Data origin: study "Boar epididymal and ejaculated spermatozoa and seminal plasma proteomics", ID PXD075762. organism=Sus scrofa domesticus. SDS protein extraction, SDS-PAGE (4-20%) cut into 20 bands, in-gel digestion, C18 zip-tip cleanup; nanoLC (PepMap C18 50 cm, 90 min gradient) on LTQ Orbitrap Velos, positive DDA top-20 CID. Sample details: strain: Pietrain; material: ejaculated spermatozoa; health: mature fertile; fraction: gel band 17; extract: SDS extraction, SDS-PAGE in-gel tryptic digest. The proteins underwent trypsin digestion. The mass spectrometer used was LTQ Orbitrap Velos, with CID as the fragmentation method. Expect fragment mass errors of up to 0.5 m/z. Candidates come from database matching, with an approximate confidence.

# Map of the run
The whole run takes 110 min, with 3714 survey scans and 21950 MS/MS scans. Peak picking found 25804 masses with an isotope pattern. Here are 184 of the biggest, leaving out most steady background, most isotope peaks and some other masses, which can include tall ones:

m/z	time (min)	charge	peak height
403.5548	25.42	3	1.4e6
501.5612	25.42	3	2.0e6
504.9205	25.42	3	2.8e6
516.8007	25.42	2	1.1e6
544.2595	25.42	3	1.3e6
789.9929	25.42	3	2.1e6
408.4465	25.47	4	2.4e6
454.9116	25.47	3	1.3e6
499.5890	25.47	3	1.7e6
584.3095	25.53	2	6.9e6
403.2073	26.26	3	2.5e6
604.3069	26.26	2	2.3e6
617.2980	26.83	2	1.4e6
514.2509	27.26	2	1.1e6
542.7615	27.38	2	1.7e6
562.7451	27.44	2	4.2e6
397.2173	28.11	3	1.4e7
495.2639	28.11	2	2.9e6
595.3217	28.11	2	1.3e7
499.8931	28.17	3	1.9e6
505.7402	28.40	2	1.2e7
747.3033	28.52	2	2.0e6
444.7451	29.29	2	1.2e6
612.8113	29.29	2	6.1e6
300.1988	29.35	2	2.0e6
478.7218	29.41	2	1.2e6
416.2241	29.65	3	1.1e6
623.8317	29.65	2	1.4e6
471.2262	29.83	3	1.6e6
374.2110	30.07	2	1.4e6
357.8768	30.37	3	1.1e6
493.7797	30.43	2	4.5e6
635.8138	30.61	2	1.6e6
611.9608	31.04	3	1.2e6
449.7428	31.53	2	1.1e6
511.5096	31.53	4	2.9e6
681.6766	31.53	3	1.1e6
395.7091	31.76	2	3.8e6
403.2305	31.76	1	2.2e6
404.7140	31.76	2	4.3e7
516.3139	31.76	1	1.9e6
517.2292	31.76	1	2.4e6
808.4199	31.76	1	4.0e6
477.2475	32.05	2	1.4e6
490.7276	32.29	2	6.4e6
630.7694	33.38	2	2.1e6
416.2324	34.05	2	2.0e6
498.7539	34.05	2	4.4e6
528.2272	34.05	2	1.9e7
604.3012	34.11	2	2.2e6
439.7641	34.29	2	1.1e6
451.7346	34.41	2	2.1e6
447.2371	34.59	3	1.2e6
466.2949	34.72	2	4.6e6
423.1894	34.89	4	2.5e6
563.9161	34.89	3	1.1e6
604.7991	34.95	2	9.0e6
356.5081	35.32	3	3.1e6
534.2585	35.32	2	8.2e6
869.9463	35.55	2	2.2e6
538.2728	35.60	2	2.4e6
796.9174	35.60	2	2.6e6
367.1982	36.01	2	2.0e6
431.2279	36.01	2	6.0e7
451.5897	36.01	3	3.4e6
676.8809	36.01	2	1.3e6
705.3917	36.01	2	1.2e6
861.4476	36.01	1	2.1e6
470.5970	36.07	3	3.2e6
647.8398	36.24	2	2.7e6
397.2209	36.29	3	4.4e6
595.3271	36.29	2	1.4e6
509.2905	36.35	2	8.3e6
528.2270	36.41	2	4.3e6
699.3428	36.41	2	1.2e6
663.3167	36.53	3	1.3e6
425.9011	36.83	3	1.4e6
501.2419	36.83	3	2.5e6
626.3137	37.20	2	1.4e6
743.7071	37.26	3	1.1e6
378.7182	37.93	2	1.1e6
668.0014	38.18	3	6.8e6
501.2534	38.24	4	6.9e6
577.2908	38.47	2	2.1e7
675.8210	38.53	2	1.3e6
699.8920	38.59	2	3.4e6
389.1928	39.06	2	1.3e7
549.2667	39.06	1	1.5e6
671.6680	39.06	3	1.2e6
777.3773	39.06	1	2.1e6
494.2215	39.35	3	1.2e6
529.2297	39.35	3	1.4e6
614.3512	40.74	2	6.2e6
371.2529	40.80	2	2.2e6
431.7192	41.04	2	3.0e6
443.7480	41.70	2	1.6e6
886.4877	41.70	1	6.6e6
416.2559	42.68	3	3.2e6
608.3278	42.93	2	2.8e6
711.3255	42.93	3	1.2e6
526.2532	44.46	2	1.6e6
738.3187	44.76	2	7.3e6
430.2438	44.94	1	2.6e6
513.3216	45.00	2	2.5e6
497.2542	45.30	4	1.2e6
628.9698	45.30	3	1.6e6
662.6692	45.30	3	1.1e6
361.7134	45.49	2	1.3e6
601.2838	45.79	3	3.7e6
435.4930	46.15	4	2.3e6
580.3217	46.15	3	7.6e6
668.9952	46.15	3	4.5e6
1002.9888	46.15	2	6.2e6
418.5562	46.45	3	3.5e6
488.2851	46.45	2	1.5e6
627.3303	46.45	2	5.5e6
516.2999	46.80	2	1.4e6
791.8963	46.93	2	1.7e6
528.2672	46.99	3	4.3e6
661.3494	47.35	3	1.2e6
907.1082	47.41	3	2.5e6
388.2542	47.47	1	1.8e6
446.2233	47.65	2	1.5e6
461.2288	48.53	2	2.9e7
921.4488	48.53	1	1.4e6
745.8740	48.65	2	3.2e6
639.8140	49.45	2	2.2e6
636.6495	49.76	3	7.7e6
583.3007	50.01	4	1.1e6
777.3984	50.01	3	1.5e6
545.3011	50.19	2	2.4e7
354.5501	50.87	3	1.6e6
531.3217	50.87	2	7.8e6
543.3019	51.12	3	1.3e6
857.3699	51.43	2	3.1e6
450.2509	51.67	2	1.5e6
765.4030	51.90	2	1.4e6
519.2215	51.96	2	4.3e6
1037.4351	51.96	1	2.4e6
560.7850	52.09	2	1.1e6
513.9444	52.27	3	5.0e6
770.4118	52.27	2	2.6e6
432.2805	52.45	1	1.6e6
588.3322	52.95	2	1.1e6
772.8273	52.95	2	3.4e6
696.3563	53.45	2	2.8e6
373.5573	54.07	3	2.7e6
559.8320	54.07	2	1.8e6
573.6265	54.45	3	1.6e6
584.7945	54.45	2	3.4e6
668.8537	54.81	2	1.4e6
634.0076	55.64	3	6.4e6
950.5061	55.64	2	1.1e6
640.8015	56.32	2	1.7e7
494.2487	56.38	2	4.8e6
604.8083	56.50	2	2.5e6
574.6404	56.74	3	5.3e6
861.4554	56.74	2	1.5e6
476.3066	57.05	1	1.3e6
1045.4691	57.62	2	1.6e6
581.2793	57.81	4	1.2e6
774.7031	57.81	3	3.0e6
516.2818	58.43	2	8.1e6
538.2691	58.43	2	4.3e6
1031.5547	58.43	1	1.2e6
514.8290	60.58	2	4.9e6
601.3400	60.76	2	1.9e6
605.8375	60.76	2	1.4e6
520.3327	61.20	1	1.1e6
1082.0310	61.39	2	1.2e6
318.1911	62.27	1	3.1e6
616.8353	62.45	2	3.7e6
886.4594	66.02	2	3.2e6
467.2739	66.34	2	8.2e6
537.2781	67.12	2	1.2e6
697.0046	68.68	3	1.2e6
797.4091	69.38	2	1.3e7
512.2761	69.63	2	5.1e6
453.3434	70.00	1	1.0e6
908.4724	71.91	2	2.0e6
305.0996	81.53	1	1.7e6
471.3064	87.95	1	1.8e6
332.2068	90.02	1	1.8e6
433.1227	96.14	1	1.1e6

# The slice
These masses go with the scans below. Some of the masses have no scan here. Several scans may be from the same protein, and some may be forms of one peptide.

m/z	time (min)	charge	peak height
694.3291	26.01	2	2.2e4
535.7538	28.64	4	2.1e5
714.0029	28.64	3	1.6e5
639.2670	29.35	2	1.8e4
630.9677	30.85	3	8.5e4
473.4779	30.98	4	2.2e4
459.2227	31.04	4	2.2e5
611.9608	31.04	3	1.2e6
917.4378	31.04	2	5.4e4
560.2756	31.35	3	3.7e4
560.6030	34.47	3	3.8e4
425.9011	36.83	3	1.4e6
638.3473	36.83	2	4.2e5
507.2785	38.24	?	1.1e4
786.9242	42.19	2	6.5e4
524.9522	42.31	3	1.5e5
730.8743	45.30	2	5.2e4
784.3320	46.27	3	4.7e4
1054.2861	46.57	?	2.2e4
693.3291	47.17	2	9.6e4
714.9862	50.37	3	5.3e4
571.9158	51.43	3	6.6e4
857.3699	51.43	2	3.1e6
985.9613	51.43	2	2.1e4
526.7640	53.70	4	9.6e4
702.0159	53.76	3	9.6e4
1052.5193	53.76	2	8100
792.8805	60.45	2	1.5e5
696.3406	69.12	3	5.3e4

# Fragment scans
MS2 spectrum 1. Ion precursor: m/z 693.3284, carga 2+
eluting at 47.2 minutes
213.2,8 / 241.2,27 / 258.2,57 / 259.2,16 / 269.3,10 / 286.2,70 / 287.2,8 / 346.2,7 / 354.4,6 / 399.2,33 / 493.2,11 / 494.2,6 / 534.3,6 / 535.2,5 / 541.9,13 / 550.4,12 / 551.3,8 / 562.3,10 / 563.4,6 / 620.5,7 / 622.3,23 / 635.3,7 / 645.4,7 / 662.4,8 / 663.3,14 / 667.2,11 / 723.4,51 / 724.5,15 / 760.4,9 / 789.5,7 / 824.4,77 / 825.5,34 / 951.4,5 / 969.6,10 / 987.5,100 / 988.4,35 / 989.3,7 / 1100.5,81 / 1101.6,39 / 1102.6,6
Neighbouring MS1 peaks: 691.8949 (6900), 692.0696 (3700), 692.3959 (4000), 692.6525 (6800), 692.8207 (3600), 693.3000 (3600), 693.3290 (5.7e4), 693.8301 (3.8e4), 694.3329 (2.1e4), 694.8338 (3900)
Match: WVIYTTEM[+15.9949]NGR (confidence 99%)
Source protein: NADH dehydrogenase [ubiquinone] 1 alpha subcomplex subunit 12 (NDUFA12, A0A4X1SJF2)
Fragment annotation:
y8	987.5
y9	1100.5
y7	824.4
b2	286.2
a2	258.2
y6	723.4
y9 13C	1101.6
y8 13C	988.4
y7 13C	825.5
b3	399.2
y5	622.3
y6 13C	724.5
b5	663.3
y9-H2O 2+	541.9
y4	493.2
b4	562.3
y3	346.2
b5-H2O	645.4
a4	534.3

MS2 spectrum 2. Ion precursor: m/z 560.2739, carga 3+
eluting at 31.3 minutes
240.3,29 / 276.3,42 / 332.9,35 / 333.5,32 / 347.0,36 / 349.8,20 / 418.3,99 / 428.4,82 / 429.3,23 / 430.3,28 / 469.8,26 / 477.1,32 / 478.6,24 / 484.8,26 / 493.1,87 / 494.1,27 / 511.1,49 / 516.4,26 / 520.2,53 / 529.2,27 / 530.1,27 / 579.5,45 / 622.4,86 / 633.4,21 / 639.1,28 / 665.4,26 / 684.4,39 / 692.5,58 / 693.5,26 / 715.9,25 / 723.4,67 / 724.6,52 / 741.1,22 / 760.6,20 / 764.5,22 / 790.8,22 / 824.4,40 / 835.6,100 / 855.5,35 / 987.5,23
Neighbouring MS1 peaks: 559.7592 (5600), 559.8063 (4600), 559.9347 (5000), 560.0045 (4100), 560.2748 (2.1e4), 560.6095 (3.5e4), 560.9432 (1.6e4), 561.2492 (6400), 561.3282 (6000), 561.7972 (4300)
Against scan 1, this peptide measures about 293.16 Da heavier. Recurring here: that scan's y5, y6, y7 and y8. Moved by the same mass: scan 1's b2 to 579.5 (b4 here), b3 to 692.5 (b5 here), b4 to 855.5 (b6 here).
Match: HRWVIYTTEM[+15.9949]NGR (confidence 99%)
Source protein: NADH dehydrogenase [ubiquinone] 1 alpha subcomplex subunit 12 (NDUFA12, A0A4X1SJF2)
Fragment annotation:
y5	622.4
b6 2+	428.4
y6	723.4
b5	692.5
b4	579.5
y7	824.4
b5 2+	347.0
b6	855.5
b8 2+	529.2
b7-H2O 2+	469.8
y8	987.5

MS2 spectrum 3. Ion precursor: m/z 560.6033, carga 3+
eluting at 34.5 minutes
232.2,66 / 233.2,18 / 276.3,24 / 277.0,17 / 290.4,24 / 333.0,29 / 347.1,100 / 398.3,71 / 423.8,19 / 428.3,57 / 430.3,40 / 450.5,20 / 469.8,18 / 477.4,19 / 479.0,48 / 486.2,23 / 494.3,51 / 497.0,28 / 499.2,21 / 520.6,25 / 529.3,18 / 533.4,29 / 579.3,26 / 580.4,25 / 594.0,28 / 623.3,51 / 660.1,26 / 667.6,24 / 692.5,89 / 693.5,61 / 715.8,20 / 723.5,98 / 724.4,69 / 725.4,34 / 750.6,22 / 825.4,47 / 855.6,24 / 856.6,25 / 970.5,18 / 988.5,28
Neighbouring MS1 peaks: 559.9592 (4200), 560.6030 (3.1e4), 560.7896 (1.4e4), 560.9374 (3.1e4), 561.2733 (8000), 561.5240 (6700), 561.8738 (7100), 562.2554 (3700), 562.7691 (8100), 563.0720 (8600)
Relative to scan 2, the neutral mass is about 0.99 Da heavier. Shared peaks include that scan's b4, b5, b6, b6 2+ and b8 2+.
Match: HRWVIYTTEM[+15.9949]N[+0.9840]GR (confidence 98%)
Source protein: NADH dehydrogenase [ubiquinone] 1 alpha subcomplex subunit 12 (NDUFA12, A0A4X1SJF2)
Fragment annotation:
y3 or b5 2+	347.1
b5	692.5
y2	232.2
b6 2+	428.3
y4	494.3
y5	623.3
b7 2+	479.0
y7	825.4
b9 2+	594.0
y8	988.5
b4	579.3
b8-H2O 2+	520.6
b4 2+	290.4
b2-H2O	276.3
b6	855.6
b10 2+	667.6
b7-H2O 2+	469.8
b8 2+	529.3

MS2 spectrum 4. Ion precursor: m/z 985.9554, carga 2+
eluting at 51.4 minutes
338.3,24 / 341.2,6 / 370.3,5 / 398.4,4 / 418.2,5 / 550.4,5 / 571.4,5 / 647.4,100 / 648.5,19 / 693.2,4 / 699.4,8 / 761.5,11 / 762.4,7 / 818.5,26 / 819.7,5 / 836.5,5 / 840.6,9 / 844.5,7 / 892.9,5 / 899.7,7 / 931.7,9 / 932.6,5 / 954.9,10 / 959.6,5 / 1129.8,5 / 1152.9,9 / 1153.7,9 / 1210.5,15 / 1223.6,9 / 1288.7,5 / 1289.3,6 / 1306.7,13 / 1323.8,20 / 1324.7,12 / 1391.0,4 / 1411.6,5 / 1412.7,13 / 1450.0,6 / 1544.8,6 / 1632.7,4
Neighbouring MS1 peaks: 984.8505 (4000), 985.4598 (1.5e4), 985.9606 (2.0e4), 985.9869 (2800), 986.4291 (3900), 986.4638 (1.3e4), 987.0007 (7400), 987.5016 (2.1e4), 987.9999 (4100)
Match: IDSAATSTYELGNPPDYR at M+1 (confidence 75%)
Source protein: Low molecular weight phosphotyrosine protein phosphatase (ACP1, A0A8D1TEC2), if the peptide is right
Fragment annotation:
y5	647.4
y7	818.5
y2	338.3
b13	1323.8
y5 13C	648.5
b13-NH3 or y11-H2O	1306.7
y11	1324.7
y6	761.5
y8	931.7
b11	1152.9
y10	1223.6
y6 13C	762.4
y8 13C	932.6
y12	1411.6
y7 13C	819.7
b4-NH3	370.3
y4	550.4
b16	1632.7

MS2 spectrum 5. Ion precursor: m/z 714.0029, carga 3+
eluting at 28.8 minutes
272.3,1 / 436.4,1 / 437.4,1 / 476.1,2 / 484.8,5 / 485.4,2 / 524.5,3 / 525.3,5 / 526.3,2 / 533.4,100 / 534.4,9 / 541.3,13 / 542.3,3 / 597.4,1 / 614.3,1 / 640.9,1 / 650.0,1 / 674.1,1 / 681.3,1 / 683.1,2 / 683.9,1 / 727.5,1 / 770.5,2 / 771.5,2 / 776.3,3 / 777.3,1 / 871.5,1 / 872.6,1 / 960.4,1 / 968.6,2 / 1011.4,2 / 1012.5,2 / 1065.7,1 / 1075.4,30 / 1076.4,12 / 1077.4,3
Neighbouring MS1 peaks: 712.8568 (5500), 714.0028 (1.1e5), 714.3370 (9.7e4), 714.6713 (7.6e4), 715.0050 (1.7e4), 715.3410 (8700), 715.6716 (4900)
Match: WLHC[+57.0215]M[+15.9949]TDDPPTTKPPTAR (confidence 90%)
Source protein: NADH dehydrogenase [ubiquinone] 1 alpha subcomplex subunit 12 (NDUFA12, A0A4X1SJF2)
Fragment annotation:
y10 2+	533.4
b8	1075.4
y5	541.3
b8 13C	1076.4
y9 2+	484.8
y5 13C	542.3
y7	770.5
y9	968.6
y10	1065.7

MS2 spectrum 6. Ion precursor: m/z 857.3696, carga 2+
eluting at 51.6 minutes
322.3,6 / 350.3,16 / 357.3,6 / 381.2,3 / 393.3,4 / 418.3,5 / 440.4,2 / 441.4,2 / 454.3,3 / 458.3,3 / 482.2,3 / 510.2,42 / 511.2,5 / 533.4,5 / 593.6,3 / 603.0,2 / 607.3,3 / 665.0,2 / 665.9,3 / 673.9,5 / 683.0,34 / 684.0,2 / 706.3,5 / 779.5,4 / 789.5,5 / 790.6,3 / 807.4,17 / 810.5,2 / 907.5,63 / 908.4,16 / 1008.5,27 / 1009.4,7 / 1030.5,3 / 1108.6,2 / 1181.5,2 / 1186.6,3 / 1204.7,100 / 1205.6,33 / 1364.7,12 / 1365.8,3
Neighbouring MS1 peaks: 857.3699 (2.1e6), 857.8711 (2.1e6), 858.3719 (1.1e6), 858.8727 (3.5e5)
Match: YWC[+57.0215]PVTPNYDQDR (confidence 99%)
Source protein: Seminal plasma protein pB1 (P80964)
Fragment annotation:
y10	1204.7
y7	907.5
b3	510.2
y11 2+	683.0
y10 13C	1205.6
y8	1008.5
b6	807.4
y7 13C	908.4
b2	350.3
y11	1364.7
y8 13C	1009.4
a2	322.3
y3	418.3
b3 13C	511.2
b6-H2O	789.5
b5	706.3
y11-H2O 2+	673.9
y4	533.4
a6	779.5
b4	607.3
a3	482.2
y11 13C	1365.8
y7 2+	454.3
b6-H2O 13C	790.6
y10-H2O	1186.6
b9	1181.5
y6	810.5

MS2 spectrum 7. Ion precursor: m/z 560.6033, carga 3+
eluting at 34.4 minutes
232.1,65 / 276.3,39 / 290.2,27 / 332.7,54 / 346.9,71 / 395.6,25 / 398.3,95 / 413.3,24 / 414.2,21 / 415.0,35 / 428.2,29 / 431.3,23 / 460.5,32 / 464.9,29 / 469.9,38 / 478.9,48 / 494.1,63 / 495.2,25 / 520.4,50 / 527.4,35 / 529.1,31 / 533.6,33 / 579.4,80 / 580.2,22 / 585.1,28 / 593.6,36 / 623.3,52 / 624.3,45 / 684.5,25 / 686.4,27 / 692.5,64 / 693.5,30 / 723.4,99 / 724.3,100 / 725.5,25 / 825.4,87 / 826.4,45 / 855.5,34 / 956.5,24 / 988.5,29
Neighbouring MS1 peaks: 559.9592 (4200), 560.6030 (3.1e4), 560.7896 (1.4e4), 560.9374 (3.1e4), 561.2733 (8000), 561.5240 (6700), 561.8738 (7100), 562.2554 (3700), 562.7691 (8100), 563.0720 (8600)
The same precursor as scan 3 and at about the same time. Recurring here: scan 3's b6, b6 2+, b7 2+, y2, y4, y5, y7 and y8.
Match: HRWVIYTTEM[+15.9949]N[+0.9840]GR (confidence 98%)
Source protein: NADH dehydrogenase [ubiquinone] 1 alpha subcomplex subunit 12 (NDUFA12, A0A4X1SJF2)
Fragment annotation:
y6	724.3
y7	825.4
b4	579.4
b5 2+ or y3	346.9
y2	232.1
b5	692.5
y4	494.1
y5	623.3
b7 2+	478.9
y7 13C	826.4
b6	855.5
b5 13C	693.5
y8	988.5
b6 2+	428.2
b4 2+	290.2
y6 13C	725.5
y4 13C	495.2
b7	956.5
y7 2+	413.3
b4 13C	580.2

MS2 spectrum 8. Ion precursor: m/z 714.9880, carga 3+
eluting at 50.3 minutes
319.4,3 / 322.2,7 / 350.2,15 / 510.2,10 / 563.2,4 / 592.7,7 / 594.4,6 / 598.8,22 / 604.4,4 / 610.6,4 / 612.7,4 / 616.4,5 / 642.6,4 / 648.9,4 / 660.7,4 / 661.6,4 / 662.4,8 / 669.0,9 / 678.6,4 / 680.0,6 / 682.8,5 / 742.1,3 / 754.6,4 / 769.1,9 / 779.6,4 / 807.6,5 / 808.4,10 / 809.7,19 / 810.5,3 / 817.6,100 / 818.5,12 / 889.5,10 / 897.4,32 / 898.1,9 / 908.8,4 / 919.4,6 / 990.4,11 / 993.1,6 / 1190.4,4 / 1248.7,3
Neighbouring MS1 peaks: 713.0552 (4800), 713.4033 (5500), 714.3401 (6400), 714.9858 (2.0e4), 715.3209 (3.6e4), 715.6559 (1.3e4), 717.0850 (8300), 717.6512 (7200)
Match: YWC[+57.0215]PVTPNYDQDRAW[+15.9949]R (confidence 35%)
Source protein: Seminal plasma protein pB1 (P80964), if the peptide is right
Fragment annotation:
y13 2+	817.6
y14 2+	897.4
y14 3+	598.8
b2	350.2
y15 2+	990.4
y13-H2O 2+	808.4
b3	510.2
y10 2+	669.0
y12 2+	769.1
a2	322.2
y4	604.4
y8 2+	563.2
b10 2+	648.9

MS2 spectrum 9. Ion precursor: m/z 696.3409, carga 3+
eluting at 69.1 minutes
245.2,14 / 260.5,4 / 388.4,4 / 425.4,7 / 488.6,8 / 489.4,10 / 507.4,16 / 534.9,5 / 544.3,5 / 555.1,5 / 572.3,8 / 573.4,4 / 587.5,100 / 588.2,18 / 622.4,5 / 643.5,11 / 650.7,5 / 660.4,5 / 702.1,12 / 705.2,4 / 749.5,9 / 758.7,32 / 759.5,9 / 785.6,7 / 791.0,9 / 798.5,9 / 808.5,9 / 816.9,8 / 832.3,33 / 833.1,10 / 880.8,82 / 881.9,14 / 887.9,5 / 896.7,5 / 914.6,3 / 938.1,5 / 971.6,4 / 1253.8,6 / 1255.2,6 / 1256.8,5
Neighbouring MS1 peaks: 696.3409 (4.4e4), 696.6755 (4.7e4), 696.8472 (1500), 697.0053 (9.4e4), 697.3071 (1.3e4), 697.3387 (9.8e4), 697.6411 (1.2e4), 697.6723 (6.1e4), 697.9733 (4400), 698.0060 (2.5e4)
Match: C[+39.9949]ALPFIFRGKEYDSC[+57.0215]IK (confidence 70%)
Source protein: Seminal plasma protein pB1 (P80964), if the peptide is right
Fragment annotation:
b10 2+ or y14 3+	587.5
y14 2+	880.8
y13 2+ or b7	832.3
y12 2+	758.7
y4	507.4
y11 2+	702.1
y4-H2O or b12 3+	489.4
b13 2+	791.0
y12-H2O 2+	749.5
b5	572.3
b4	425.4
y6	785.6
y5	622.4
a5	544.3
b5 13C	573.4
y2	260.5

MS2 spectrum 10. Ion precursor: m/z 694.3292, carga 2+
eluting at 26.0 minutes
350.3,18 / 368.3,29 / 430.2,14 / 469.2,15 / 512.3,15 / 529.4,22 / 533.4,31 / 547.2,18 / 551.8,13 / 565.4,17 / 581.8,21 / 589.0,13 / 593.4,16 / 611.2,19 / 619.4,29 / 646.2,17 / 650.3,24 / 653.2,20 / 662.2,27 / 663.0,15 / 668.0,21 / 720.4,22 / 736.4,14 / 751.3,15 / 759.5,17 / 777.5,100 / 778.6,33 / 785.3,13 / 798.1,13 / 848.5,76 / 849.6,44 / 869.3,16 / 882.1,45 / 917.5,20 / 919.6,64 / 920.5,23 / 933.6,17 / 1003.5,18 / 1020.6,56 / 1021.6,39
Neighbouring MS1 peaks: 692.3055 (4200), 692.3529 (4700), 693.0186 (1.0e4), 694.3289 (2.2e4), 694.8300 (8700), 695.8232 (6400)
Match: M[+15.9949]GYTAAGTSTNGIK (confidence 90%)
Source protein: N(4)-(Beta-N-acetylglucosaminyl)-L-asparaginase (A0A8D0JBE0)
Fragment annotation:
y8	777.5
y9	848.5
y10	919.6
y11	1020.6
y9 13C	849.6
y11 13C	1021.6
y8 13C	778.6
b3	368.3
y6	619.4
b7-H2O	650.3
y10 13C	920.5
y7	720.4
b6	611.2
y8-H2O	759.5
b6-H2O	593.4
b8-H2O	751.3
a5	512.3
b4	469.2

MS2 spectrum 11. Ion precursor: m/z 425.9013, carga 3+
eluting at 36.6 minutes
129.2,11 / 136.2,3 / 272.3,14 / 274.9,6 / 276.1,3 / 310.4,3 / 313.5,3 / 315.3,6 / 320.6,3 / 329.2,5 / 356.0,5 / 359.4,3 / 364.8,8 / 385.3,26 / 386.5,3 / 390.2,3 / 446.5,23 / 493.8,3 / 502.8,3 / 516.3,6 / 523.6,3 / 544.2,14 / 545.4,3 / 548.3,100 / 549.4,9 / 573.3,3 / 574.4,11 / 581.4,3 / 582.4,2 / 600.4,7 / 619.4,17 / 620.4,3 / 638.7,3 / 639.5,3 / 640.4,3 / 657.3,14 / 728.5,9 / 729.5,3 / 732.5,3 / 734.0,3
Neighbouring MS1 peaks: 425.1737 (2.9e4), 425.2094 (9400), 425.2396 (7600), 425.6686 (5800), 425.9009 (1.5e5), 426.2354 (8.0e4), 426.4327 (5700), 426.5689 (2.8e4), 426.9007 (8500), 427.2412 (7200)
Match: KTGPC[+57.0215]LAYLPR (confidence 99%)
Source protein: BPTI/Kunitz inhibitor domain-containing protein (A0A8D0XGH9)
Fragment annotation:
y4	548.3
y3	385.3
b8 2+ or y7 2+	446.5
y5	619.4
y2	272.3
b5	544.2
b6	657.3
y10 2+	574.4
b7	728.5
y4 13C	549.4
b7 2+	364.8
b6 2+	329.2
y5 2+	310.4
b9 2+	502.8
y5 13C	620.4
immonium Y	136.2
b5 13C	545.4
b7 13C	729.5
y6	732.5

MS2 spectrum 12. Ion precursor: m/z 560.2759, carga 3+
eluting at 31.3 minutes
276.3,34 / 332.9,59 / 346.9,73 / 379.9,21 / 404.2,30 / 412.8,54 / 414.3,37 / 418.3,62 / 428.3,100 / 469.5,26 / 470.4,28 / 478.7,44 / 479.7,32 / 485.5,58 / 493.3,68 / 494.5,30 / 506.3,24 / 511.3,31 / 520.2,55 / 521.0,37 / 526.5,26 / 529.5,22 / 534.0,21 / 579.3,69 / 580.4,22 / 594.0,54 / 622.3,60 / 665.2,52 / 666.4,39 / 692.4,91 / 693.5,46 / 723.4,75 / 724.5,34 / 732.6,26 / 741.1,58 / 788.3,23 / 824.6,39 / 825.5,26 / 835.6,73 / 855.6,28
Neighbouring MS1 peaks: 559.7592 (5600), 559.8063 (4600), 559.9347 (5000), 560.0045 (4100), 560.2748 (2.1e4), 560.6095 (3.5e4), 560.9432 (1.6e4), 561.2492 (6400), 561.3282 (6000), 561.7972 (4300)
Same precursor as scan 2 and at about the same time. Recurring here: that scan's b4, b5, b5 2+, b6, b6 2+, b8 2+, y5 and y6.
Match: HRWVIYTTEM[+15.9949]NGR (confidence 99%)
Source protein: NADH dehydrogenase [ubiquinone] 1 alpha subcomplex subunit 12 (NDUFA12, A0A4X1SJF2)
Fragment annotation:
b6 2+	428.3
b5	692.4
y6	723.4
b5 2+	346.9
b4	579.3
y4	493.3
y5	622.3
y7 2+	412.8
b9 2+	594.0
b7 2+	478.7
b6	855.6
b4 13C	580.4
b8 2+	529.5

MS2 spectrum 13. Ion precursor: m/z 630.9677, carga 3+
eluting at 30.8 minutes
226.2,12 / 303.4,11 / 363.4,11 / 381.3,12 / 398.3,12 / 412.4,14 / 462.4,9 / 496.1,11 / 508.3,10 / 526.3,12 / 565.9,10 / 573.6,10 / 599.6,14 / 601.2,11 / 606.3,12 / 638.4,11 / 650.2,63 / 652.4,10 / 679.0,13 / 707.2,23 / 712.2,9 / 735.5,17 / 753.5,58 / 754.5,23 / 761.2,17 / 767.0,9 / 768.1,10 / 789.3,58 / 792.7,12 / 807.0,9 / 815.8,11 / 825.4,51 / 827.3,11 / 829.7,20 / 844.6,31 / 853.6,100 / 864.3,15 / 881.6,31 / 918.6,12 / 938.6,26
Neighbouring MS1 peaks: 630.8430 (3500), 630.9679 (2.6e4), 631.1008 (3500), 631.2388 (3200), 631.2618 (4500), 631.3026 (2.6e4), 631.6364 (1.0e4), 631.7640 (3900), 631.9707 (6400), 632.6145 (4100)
Match: GKEYDSC[+57.0215]IK[+57.0215]EGSVFSK (confidence 60%) / GKEYD[+57.0215]SC[+57.0215]IKEGSVFSK (confidence 5%)
Source protein: Seminal plasma protein pB1 (P80964), if the peptide is right
Fragment annotation under the best match:
y14 2+	853.6
y11 2+	650.2
y13 2+	789.3
y7	753.5
y14-H2O 2+	844.6
y8	938.6
y7 13C	754.5
b14 2+	829.7
y7-H2O	735.5
y9 2+ or y13 3+	526.3
y3	381.3
a6	652.4
y4-H2O	462.4

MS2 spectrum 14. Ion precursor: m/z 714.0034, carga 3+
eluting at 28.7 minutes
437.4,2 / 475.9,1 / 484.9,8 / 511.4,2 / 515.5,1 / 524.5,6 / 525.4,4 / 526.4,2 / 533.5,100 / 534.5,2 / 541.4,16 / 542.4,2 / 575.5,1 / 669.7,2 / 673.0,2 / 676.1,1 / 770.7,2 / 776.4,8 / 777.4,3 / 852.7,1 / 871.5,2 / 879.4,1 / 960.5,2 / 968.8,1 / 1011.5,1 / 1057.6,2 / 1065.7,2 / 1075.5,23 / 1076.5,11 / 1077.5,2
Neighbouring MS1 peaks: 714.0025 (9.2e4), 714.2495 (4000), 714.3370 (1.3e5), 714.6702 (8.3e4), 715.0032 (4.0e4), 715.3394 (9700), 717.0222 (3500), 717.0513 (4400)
Same precursor as scan 5 and at about the same time. Recurring here: that scan's b8, y5, y7, y9 2+, y10 and y10 2+.
Match: WLHC[+57.0215]M[+15.9949]TDDPPTTKPPTAR (confidence 90%)
Source protein: NADH dehydrogenase [ubiquinone] 1 alpha subcomplex subunit 12 (NDUFA12, A0A4X1SJF2)
Fragment annotation:
y10 2+	533.5
b8	1075.5
y5	541.4
b8 13C	1076.5
y9 2+	484.9
y8	871.5
b7	960.5
y7	770.7
y5 13C	542.4
b3	437.4
y10	1065.7

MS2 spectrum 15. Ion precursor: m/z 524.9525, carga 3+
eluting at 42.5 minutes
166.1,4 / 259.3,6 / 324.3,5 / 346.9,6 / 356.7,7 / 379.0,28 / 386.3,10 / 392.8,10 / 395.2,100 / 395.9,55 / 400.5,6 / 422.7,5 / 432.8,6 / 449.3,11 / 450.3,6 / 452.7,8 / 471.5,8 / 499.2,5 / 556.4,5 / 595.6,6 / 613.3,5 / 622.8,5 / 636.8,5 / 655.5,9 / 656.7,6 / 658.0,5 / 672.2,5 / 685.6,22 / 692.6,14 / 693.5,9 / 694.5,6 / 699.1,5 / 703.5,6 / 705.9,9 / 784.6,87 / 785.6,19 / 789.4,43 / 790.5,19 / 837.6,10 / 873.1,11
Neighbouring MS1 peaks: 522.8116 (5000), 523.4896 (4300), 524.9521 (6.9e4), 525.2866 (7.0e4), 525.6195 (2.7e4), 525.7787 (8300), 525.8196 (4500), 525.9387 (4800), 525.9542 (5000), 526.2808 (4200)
Match: KIQEWVPPSTPYK (confidence 90%)
Source protein: NADH dehydrogenase [ubiquinone] 1 alpha subcomplex subunit 12 (NDUFA12, A0A4X1SJF2)
Fragment annotation:
y7 2+	395.2
b6	784.6
y7	789.4
b5	685.6
b6 13C	785.6
y7 13C	790.5
y6	692.6
y7-H2O 2+	386.3
b6 2+	392.8
a4	471.5
y5	595.6
y6 2+	346.9

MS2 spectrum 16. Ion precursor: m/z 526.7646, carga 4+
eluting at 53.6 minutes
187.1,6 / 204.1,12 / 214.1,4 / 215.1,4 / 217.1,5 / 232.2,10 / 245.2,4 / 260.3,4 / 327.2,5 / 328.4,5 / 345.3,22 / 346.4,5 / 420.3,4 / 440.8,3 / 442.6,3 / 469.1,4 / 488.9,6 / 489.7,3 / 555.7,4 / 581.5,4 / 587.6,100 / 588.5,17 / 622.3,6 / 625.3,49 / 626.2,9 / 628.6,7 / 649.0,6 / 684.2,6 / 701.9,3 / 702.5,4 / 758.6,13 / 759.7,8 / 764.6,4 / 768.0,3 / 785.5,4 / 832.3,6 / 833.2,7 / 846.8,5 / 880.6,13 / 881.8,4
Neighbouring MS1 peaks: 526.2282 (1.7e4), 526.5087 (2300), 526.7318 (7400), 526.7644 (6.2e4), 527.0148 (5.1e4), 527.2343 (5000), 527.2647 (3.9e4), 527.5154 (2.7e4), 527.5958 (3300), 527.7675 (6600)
Match: C[+57.0215]ALPFIFRGKEYDSC[+57.0215]IK (confidence 99%)
Source protein: Seminal plasma protein pB1 (P80964)
Fragment annotation:
y14 3+	587.6
y15 3+	625.3
b3	345.3
y14 2+	880.6
y12 2+	758.6
a2	204.1
b2	232.2
y10 2+	628.6
y5	622.3
b3-H2O	327.2
y6	785.5
y2	260.3
y3	420.3
b2-H2O	214.1
y11 2+	701.9

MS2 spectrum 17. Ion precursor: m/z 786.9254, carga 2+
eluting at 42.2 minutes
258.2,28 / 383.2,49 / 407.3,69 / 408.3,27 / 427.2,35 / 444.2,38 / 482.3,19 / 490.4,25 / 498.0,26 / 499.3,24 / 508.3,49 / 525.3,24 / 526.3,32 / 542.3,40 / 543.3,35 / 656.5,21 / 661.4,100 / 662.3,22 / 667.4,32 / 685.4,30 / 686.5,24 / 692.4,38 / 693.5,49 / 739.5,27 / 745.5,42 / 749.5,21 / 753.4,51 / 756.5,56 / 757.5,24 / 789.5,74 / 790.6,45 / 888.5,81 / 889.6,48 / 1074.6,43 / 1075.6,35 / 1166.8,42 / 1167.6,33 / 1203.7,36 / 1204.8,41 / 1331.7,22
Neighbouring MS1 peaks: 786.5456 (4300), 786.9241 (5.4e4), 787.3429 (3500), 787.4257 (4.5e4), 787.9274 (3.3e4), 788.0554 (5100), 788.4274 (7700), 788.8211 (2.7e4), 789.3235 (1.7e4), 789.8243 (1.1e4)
Same neutral mass as scan 15, in a different charge state and at about the same time. The peaks in common include scan 15's b5, y6 and y7.
Match: KIQEWVPPSTPYK (confidence 99%)
Source protein: NADH dehydrogenase [ubiquinone] 1 alpha subcomplex subunit 12 (NDUFA12, A0A4X1SJF2)
Fragment annotation:
y8	888.5
y7	789.5
y3	407.3
y4	508.3
y8 13C	889.6
y7 13C	790.6
y9	1074.6
b10	1166.8
y6	692.4
y10	1203.7
y9 13C	1075.6
b10 13C	1167.6
b5-H2O	667.4
b5	685.4
y3 13C	408.3
y4-H2O	490.4
b4	499.3
y11	1331.7
b4-NH3	482.3

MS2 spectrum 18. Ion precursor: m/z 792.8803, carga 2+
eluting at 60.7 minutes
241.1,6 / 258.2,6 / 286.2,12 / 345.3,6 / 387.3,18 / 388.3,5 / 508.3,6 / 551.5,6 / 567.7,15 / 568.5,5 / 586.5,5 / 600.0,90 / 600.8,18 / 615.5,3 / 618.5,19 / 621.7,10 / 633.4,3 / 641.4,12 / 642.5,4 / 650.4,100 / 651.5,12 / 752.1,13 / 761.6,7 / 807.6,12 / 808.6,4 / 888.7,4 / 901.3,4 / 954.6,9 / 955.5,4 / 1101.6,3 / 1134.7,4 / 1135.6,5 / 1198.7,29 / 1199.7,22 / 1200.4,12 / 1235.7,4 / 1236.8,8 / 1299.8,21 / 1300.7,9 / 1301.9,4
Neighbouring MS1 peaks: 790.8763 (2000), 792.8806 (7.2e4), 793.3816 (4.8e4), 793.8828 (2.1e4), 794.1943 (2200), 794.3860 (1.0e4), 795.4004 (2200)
Match: WVTPM[+15.9949]M[+15.9949]GELYGLR (confidence 99%)
Source protein: NADH dehydrogenase [ubiquinone] 1 alpha subcomplex subunit 13 (A0A4X1U4M8)
Fragment annotation:
y11 2+	650.4
y10 2+	600.0
y10	1198.7
y10 13C	1199.7
y11	1299.8
b3	387.3
b2	286.2
y7	807.6
y11-H2O 2+	641.4
y8	954.6
y11 13C	1300.7
y9 2+	551.5
y3	345.3
a2	258.2
y4	508.3
b3 13C	388.3
y8 13C	955.5
y7 13C	808.6
y9	1101.6

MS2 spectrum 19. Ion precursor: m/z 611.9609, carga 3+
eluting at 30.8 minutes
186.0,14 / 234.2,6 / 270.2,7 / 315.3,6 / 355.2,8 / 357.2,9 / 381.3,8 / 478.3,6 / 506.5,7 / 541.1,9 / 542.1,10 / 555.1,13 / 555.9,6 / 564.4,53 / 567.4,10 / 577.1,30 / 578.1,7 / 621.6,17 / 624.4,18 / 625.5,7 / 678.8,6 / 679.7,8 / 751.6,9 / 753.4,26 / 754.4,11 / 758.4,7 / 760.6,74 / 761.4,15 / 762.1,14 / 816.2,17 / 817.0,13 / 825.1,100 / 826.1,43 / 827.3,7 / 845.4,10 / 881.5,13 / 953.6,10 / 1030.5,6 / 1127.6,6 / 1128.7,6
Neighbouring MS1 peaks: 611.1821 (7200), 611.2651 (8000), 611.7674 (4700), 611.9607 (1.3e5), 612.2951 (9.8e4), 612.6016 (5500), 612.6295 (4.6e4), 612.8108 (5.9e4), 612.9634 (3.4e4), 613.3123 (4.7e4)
Match: GKEYDSC[+57.0215]IKEGSVFSK (confidence 99%)
Source protein: Seminal plasma protein pB1 (P80964)
Fragment annotation:
y14 2+	825.1
y13 2+	760.6
y7	753.4
y6	624.4
y11 2+	621.6
b2	186.0
y8	881.5
y7 13C	754.4
y5	567.4
b9 2+	541.1
y13-H2O 2+	751.6
y3	381.3
y6 13C	625.5
b3	315.3
y12 2+	678.8
b4	478.3
y2	234.2

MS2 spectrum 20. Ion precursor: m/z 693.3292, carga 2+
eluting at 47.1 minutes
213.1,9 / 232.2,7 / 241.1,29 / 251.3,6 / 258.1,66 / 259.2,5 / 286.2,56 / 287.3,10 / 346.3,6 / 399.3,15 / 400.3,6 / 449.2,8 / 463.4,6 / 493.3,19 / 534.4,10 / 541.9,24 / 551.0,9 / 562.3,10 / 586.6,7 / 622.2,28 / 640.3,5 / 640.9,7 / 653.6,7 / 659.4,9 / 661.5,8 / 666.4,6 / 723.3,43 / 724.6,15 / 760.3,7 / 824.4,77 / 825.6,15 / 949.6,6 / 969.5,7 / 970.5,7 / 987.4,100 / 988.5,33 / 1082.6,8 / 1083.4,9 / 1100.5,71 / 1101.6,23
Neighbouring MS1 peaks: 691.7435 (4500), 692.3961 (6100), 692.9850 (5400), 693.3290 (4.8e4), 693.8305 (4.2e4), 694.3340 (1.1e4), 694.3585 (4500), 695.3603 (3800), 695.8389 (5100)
The same precursor as scan 1 and at about the same time. Shared peaks include scan 1's b4, y3, y4, y5, y6, y7, y8 and y9.
Match: WVIYTTEM[+15.9949]NGR (confidence 99%)
Source protein: NADH dehydrogenase [ubiquinone] 1 alpha subcomplex subunit 12 (NDUFA12, A0A4X1SJF2)
Fragment annotation:
y8	987.4
y7	824.4
y9	1100.5
a2	258.1
b2	286.2
y6	723.3
y8 13C	988.5
y5	622.2
y9-H2O 2+	541.9
y9 13C	1101.6
y4	493.3
y7 13C	825.6
b3	399.3
b4	562.3
a4	534.4
y9 2+	551.0
y9-H2O	1082.6
y2	232.2
y8-NH3	970.5
y8-H2O	969.5
y3	346.3

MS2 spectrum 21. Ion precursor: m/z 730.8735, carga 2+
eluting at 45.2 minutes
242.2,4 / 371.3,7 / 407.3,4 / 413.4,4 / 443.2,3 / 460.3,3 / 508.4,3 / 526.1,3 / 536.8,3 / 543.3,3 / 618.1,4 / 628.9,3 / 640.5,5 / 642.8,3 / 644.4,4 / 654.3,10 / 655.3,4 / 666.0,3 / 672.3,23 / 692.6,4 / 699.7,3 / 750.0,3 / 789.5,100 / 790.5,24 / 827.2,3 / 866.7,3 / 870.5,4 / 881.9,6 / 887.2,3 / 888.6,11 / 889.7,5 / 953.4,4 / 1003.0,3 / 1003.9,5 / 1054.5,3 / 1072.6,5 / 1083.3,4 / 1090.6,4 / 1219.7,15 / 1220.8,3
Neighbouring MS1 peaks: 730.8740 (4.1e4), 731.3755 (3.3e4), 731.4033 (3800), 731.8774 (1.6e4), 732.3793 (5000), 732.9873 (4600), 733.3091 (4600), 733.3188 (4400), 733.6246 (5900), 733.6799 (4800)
Relative to scan 15, this peptide measures about 112.10 Da lighter. The peaks in common include scan 15's y6 and y7. Shifted by that mass: that scan's b6 to 672.3 (b5 here).
Match: IQEW[+15.9949]VPPSTPYK (confidence 90%)
Source protein: NADH dehydrogenase [ubiquinone] 1 alpha subcomplex subunit 12 (NDUFA12, A0A4X1SJF2)
Fragment annotation:
y7	789.5
y7 13C	790.5
b5	672.3
y10	1219.7
y8	888.6
b5-H2O	654.3
b3	371.3
y9-H2O	1072.6
y8 13C	889.7
a5	644.4
b8	953.4
y9	1090.6
b2	242.2
y3	407.3
y8-H2O	870.5
y6	692.6
y10 13C	1220.8
b9	1054.5
y4	508.4

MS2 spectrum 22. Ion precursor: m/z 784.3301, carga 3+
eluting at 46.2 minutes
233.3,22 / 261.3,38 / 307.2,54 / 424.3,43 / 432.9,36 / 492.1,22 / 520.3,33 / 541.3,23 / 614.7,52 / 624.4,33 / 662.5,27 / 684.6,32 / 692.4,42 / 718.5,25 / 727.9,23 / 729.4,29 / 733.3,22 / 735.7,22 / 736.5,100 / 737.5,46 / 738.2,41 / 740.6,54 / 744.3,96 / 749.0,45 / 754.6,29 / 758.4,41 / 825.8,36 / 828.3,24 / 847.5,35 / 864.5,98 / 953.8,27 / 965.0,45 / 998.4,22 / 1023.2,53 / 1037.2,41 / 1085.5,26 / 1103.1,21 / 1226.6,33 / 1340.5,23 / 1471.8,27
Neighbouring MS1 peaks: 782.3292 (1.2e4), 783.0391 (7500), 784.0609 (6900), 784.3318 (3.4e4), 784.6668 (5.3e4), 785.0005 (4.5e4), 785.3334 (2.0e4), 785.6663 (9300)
Match: FIYGGC[+57.0215]QGN[+0.9840]NNNFQSENVC[+57.0215]K (confidence 45%) / FIYGGC[+57.0215]Q[+0.9840]GNNNNFQSENVC[+57.0215]K (confidence 15%) / FIYGGC[+57.0215]QGNNN[+0.9840]NFQSENVC[+57.0215]K (confidence 10%) / FIYGGC[+57.0215]QGNN[+0.9840]NNFQSENVC[+57.0215]K (confidence 10%)
Source protein: BPTI/Kunitz inhibitor domain-containing protein (A0A8D0XGH9)
Fragment annotation under the best match:
y6	736.5
y7	864.5
b13 2+	744.3
y2	307.2
b18 2+	1023.2
y6 13C	737.5
b3	424.3
b2	261.3
y7 2+	432.9
y7-NH3	847.5
b11	1226.6
y4	520.3
y13-H2O 2+	754.6
y6-H2O	718.5
b12	1340.5
b9	998.4
a2	233.3

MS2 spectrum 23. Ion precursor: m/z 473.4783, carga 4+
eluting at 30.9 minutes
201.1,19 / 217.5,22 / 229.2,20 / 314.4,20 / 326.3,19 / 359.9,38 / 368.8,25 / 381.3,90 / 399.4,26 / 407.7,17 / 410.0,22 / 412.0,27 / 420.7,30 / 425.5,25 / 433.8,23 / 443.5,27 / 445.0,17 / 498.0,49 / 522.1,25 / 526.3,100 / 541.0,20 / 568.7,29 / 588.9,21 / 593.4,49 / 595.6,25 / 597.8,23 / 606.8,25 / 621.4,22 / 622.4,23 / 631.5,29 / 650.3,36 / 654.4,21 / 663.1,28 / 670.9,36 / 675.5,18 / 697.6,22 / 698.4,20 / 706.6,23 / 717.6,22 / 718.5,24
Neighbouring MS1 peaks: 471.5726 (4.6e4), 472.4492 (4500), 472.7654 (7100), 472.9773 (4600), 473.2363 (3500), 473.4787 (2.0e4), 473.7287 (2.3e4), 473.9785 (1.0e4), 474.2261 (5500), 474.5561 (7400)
Match: GKEYDSC[+57.0215]IK[+57.0215]EGSVFSK (confidence 15%) / GK[+57.0215]EYDSC[+57.0215]IKEGSVFSK (confidence 10%) / GKEYDSC[+57.0215]IKE[+57.0215]GSVFSK (confidence 5%)
Source protein: Seminal plasma protein pB1 (P80964), if the peptide is right
Fragment annotation under the best match:
y9 2+	526.3
y3	381.3
b5	593.4
y11 2+	650.3
b7 2+	420.7
b11 2+	663.1
b12 2+	706.6
y11 3+	433.8

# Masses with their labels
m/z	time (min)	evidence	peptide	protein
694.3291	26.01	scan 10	M[+15.9949]GYTAAGTSTNGIK	N(4)-(Beta-N-acetylglucosaminyl)-L-asparaginase (A0A8D0JBE0)
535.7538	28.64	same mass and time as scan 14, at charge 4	WLHC[+57.0215]M[+15.9949]TDDPPTTKPPTAR	NDUFA12
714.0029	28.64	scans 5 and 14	WLHC[+57.0215]M[+15.9949]TDDPPTTKPPTAR	NDUFA12
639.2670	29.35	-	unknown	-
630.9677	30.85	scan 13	GKEYDSC[+57.0215]IK[+57.0215]EGSVFSK (uncertain)	Seminal plasma protein pB1 (P80964), if the peptide is right
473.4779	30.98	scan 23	GKEYDSC[+57.0215]IK[+57.0215]EGSVFSK (only a guess)	Seminal plasma protein pB1 (P80964), if the peptide is right
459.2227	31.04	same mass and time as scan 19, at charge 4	GKEYDSC[+57.0215]IKEGSVFSK	Seminal plasma protein pB1 (P80964)
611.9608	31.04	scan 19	GKEYDSC[+57.0215]IKEGSVFSK	Seminal plasma protein pB1 (P80964)
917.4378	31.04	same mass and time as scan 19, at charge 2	GKEYDSC[+57.0215]IKEGSVFSK	Seminal plasma protein pB1 (P80964)
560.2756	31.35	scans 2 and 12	HRWVIYTTEM[+15.9949]NGR	NDUFA12
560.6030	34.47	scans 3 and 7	HRWVIYTTEM[+15.9949]N[+0.9840]GR	NDUFA12
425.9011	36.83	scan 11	KTGPC[+57.0215]LAYLPR	BPTI/Kunitz inhibitor domain-containing protein (A0A8D0XGH9)
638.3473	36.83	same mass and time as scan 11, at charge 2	KTGPC[+57.0215]LAYLPR	BPTI/Kunitz inhibitor domain-containing protein (A0A8D0XGH9)
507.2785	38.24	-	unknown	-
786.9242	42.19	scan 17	KIQEWVPPSTPYK	NDUFA12
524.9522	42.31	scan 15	KIQEWVPPSTPYK	NDUFA12
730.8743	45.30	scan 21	IQEW[+15.9949]VPPSTPYK	NDUFA12
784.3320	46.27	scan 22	FIYGGC[+57.0215]QGN[+0.9840]NNNFQSENVC[+57.0215]K (site uncertain)	BPTI/Kunitz inhibitor domain-containing protein (A0A8D0XGH9)
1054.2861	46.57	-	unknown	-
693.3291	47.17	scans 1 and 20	WVIYTTEM[+15.9949]NGR	NDUFA12
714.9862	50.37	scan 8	YWC[+57.0215]PVTPNYDQDRAW[+15.9949]R (only a guess)	Seminal plasma protein pB1 (P80964), if the peptide is right
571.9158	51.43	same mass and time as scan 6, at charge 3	YWC[+57.0215]PVTPNYDQDR	Seminal plasma protein pB1 (P80964)
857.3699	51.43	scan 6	YWC[+57.0215]PVTPNYDQDR	Seminal plasma protein pB1 (P80964)
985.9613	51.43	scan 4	IDSAATSTYELGNPPDYR at M+1 (uncertain)	ACP1, if the peptide is right
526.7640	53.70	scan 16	C[+57.0215]ALPFIFRGKEYDSC[+57.0215]IK	Seminal plasma protein pB1 (P80964)
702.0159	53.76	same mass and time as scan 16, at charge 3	C[+57.0215]ALPFIFRGKEYDSC[+57.0215]IK	Seminal plasma protein pB1 (P80964)
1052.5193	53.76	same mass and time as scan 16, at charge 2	C[+57.0215]ALPFIFRGKEYDSC[+57.0215]IK	Seminal plasma protein pB1 (P80964)
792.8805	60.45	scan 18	WVTPM[+15.9949]M[+15.9949]GELYGLR	NADH dehydrogenase [ubiquinone] 1 alpha subcomplex subunit 13 (A0A4X1U4M8)
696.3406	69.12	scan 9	C[+39.9949]ALPFIFRGKEYDSC[+57.0215]IK (uncertain)	Seminal plasma protein pB1 (P80964), if the peptide is right

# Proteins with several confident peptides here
- Scans 1, 2, 3, 5, 7, 12, 14, 15, 17, 20 and 21: 5 peptides of NADH dehydrogenase [ubiquinone] 1 alpha subcomplex subunit 12 (NDUFA12, A0A4X1SJF2). These scans cover residues 59-71, 89-106 and 133-145 of its 145 residues.
- Scans 6, 16 and 19: 3 peptides of Seminal plasma protein pB1 (P80964). These scans cover residues 89-125 of its 130 residues. Scans 8, 9, 13 and 23 may belong here too.
- Scans 11 and 22: 2 peptides of BPTI/Kunitz inhibitor domain-containing protein (A0A8D0XGH9). These scans cover residues 120-130 and 143-162 of its 175 residues.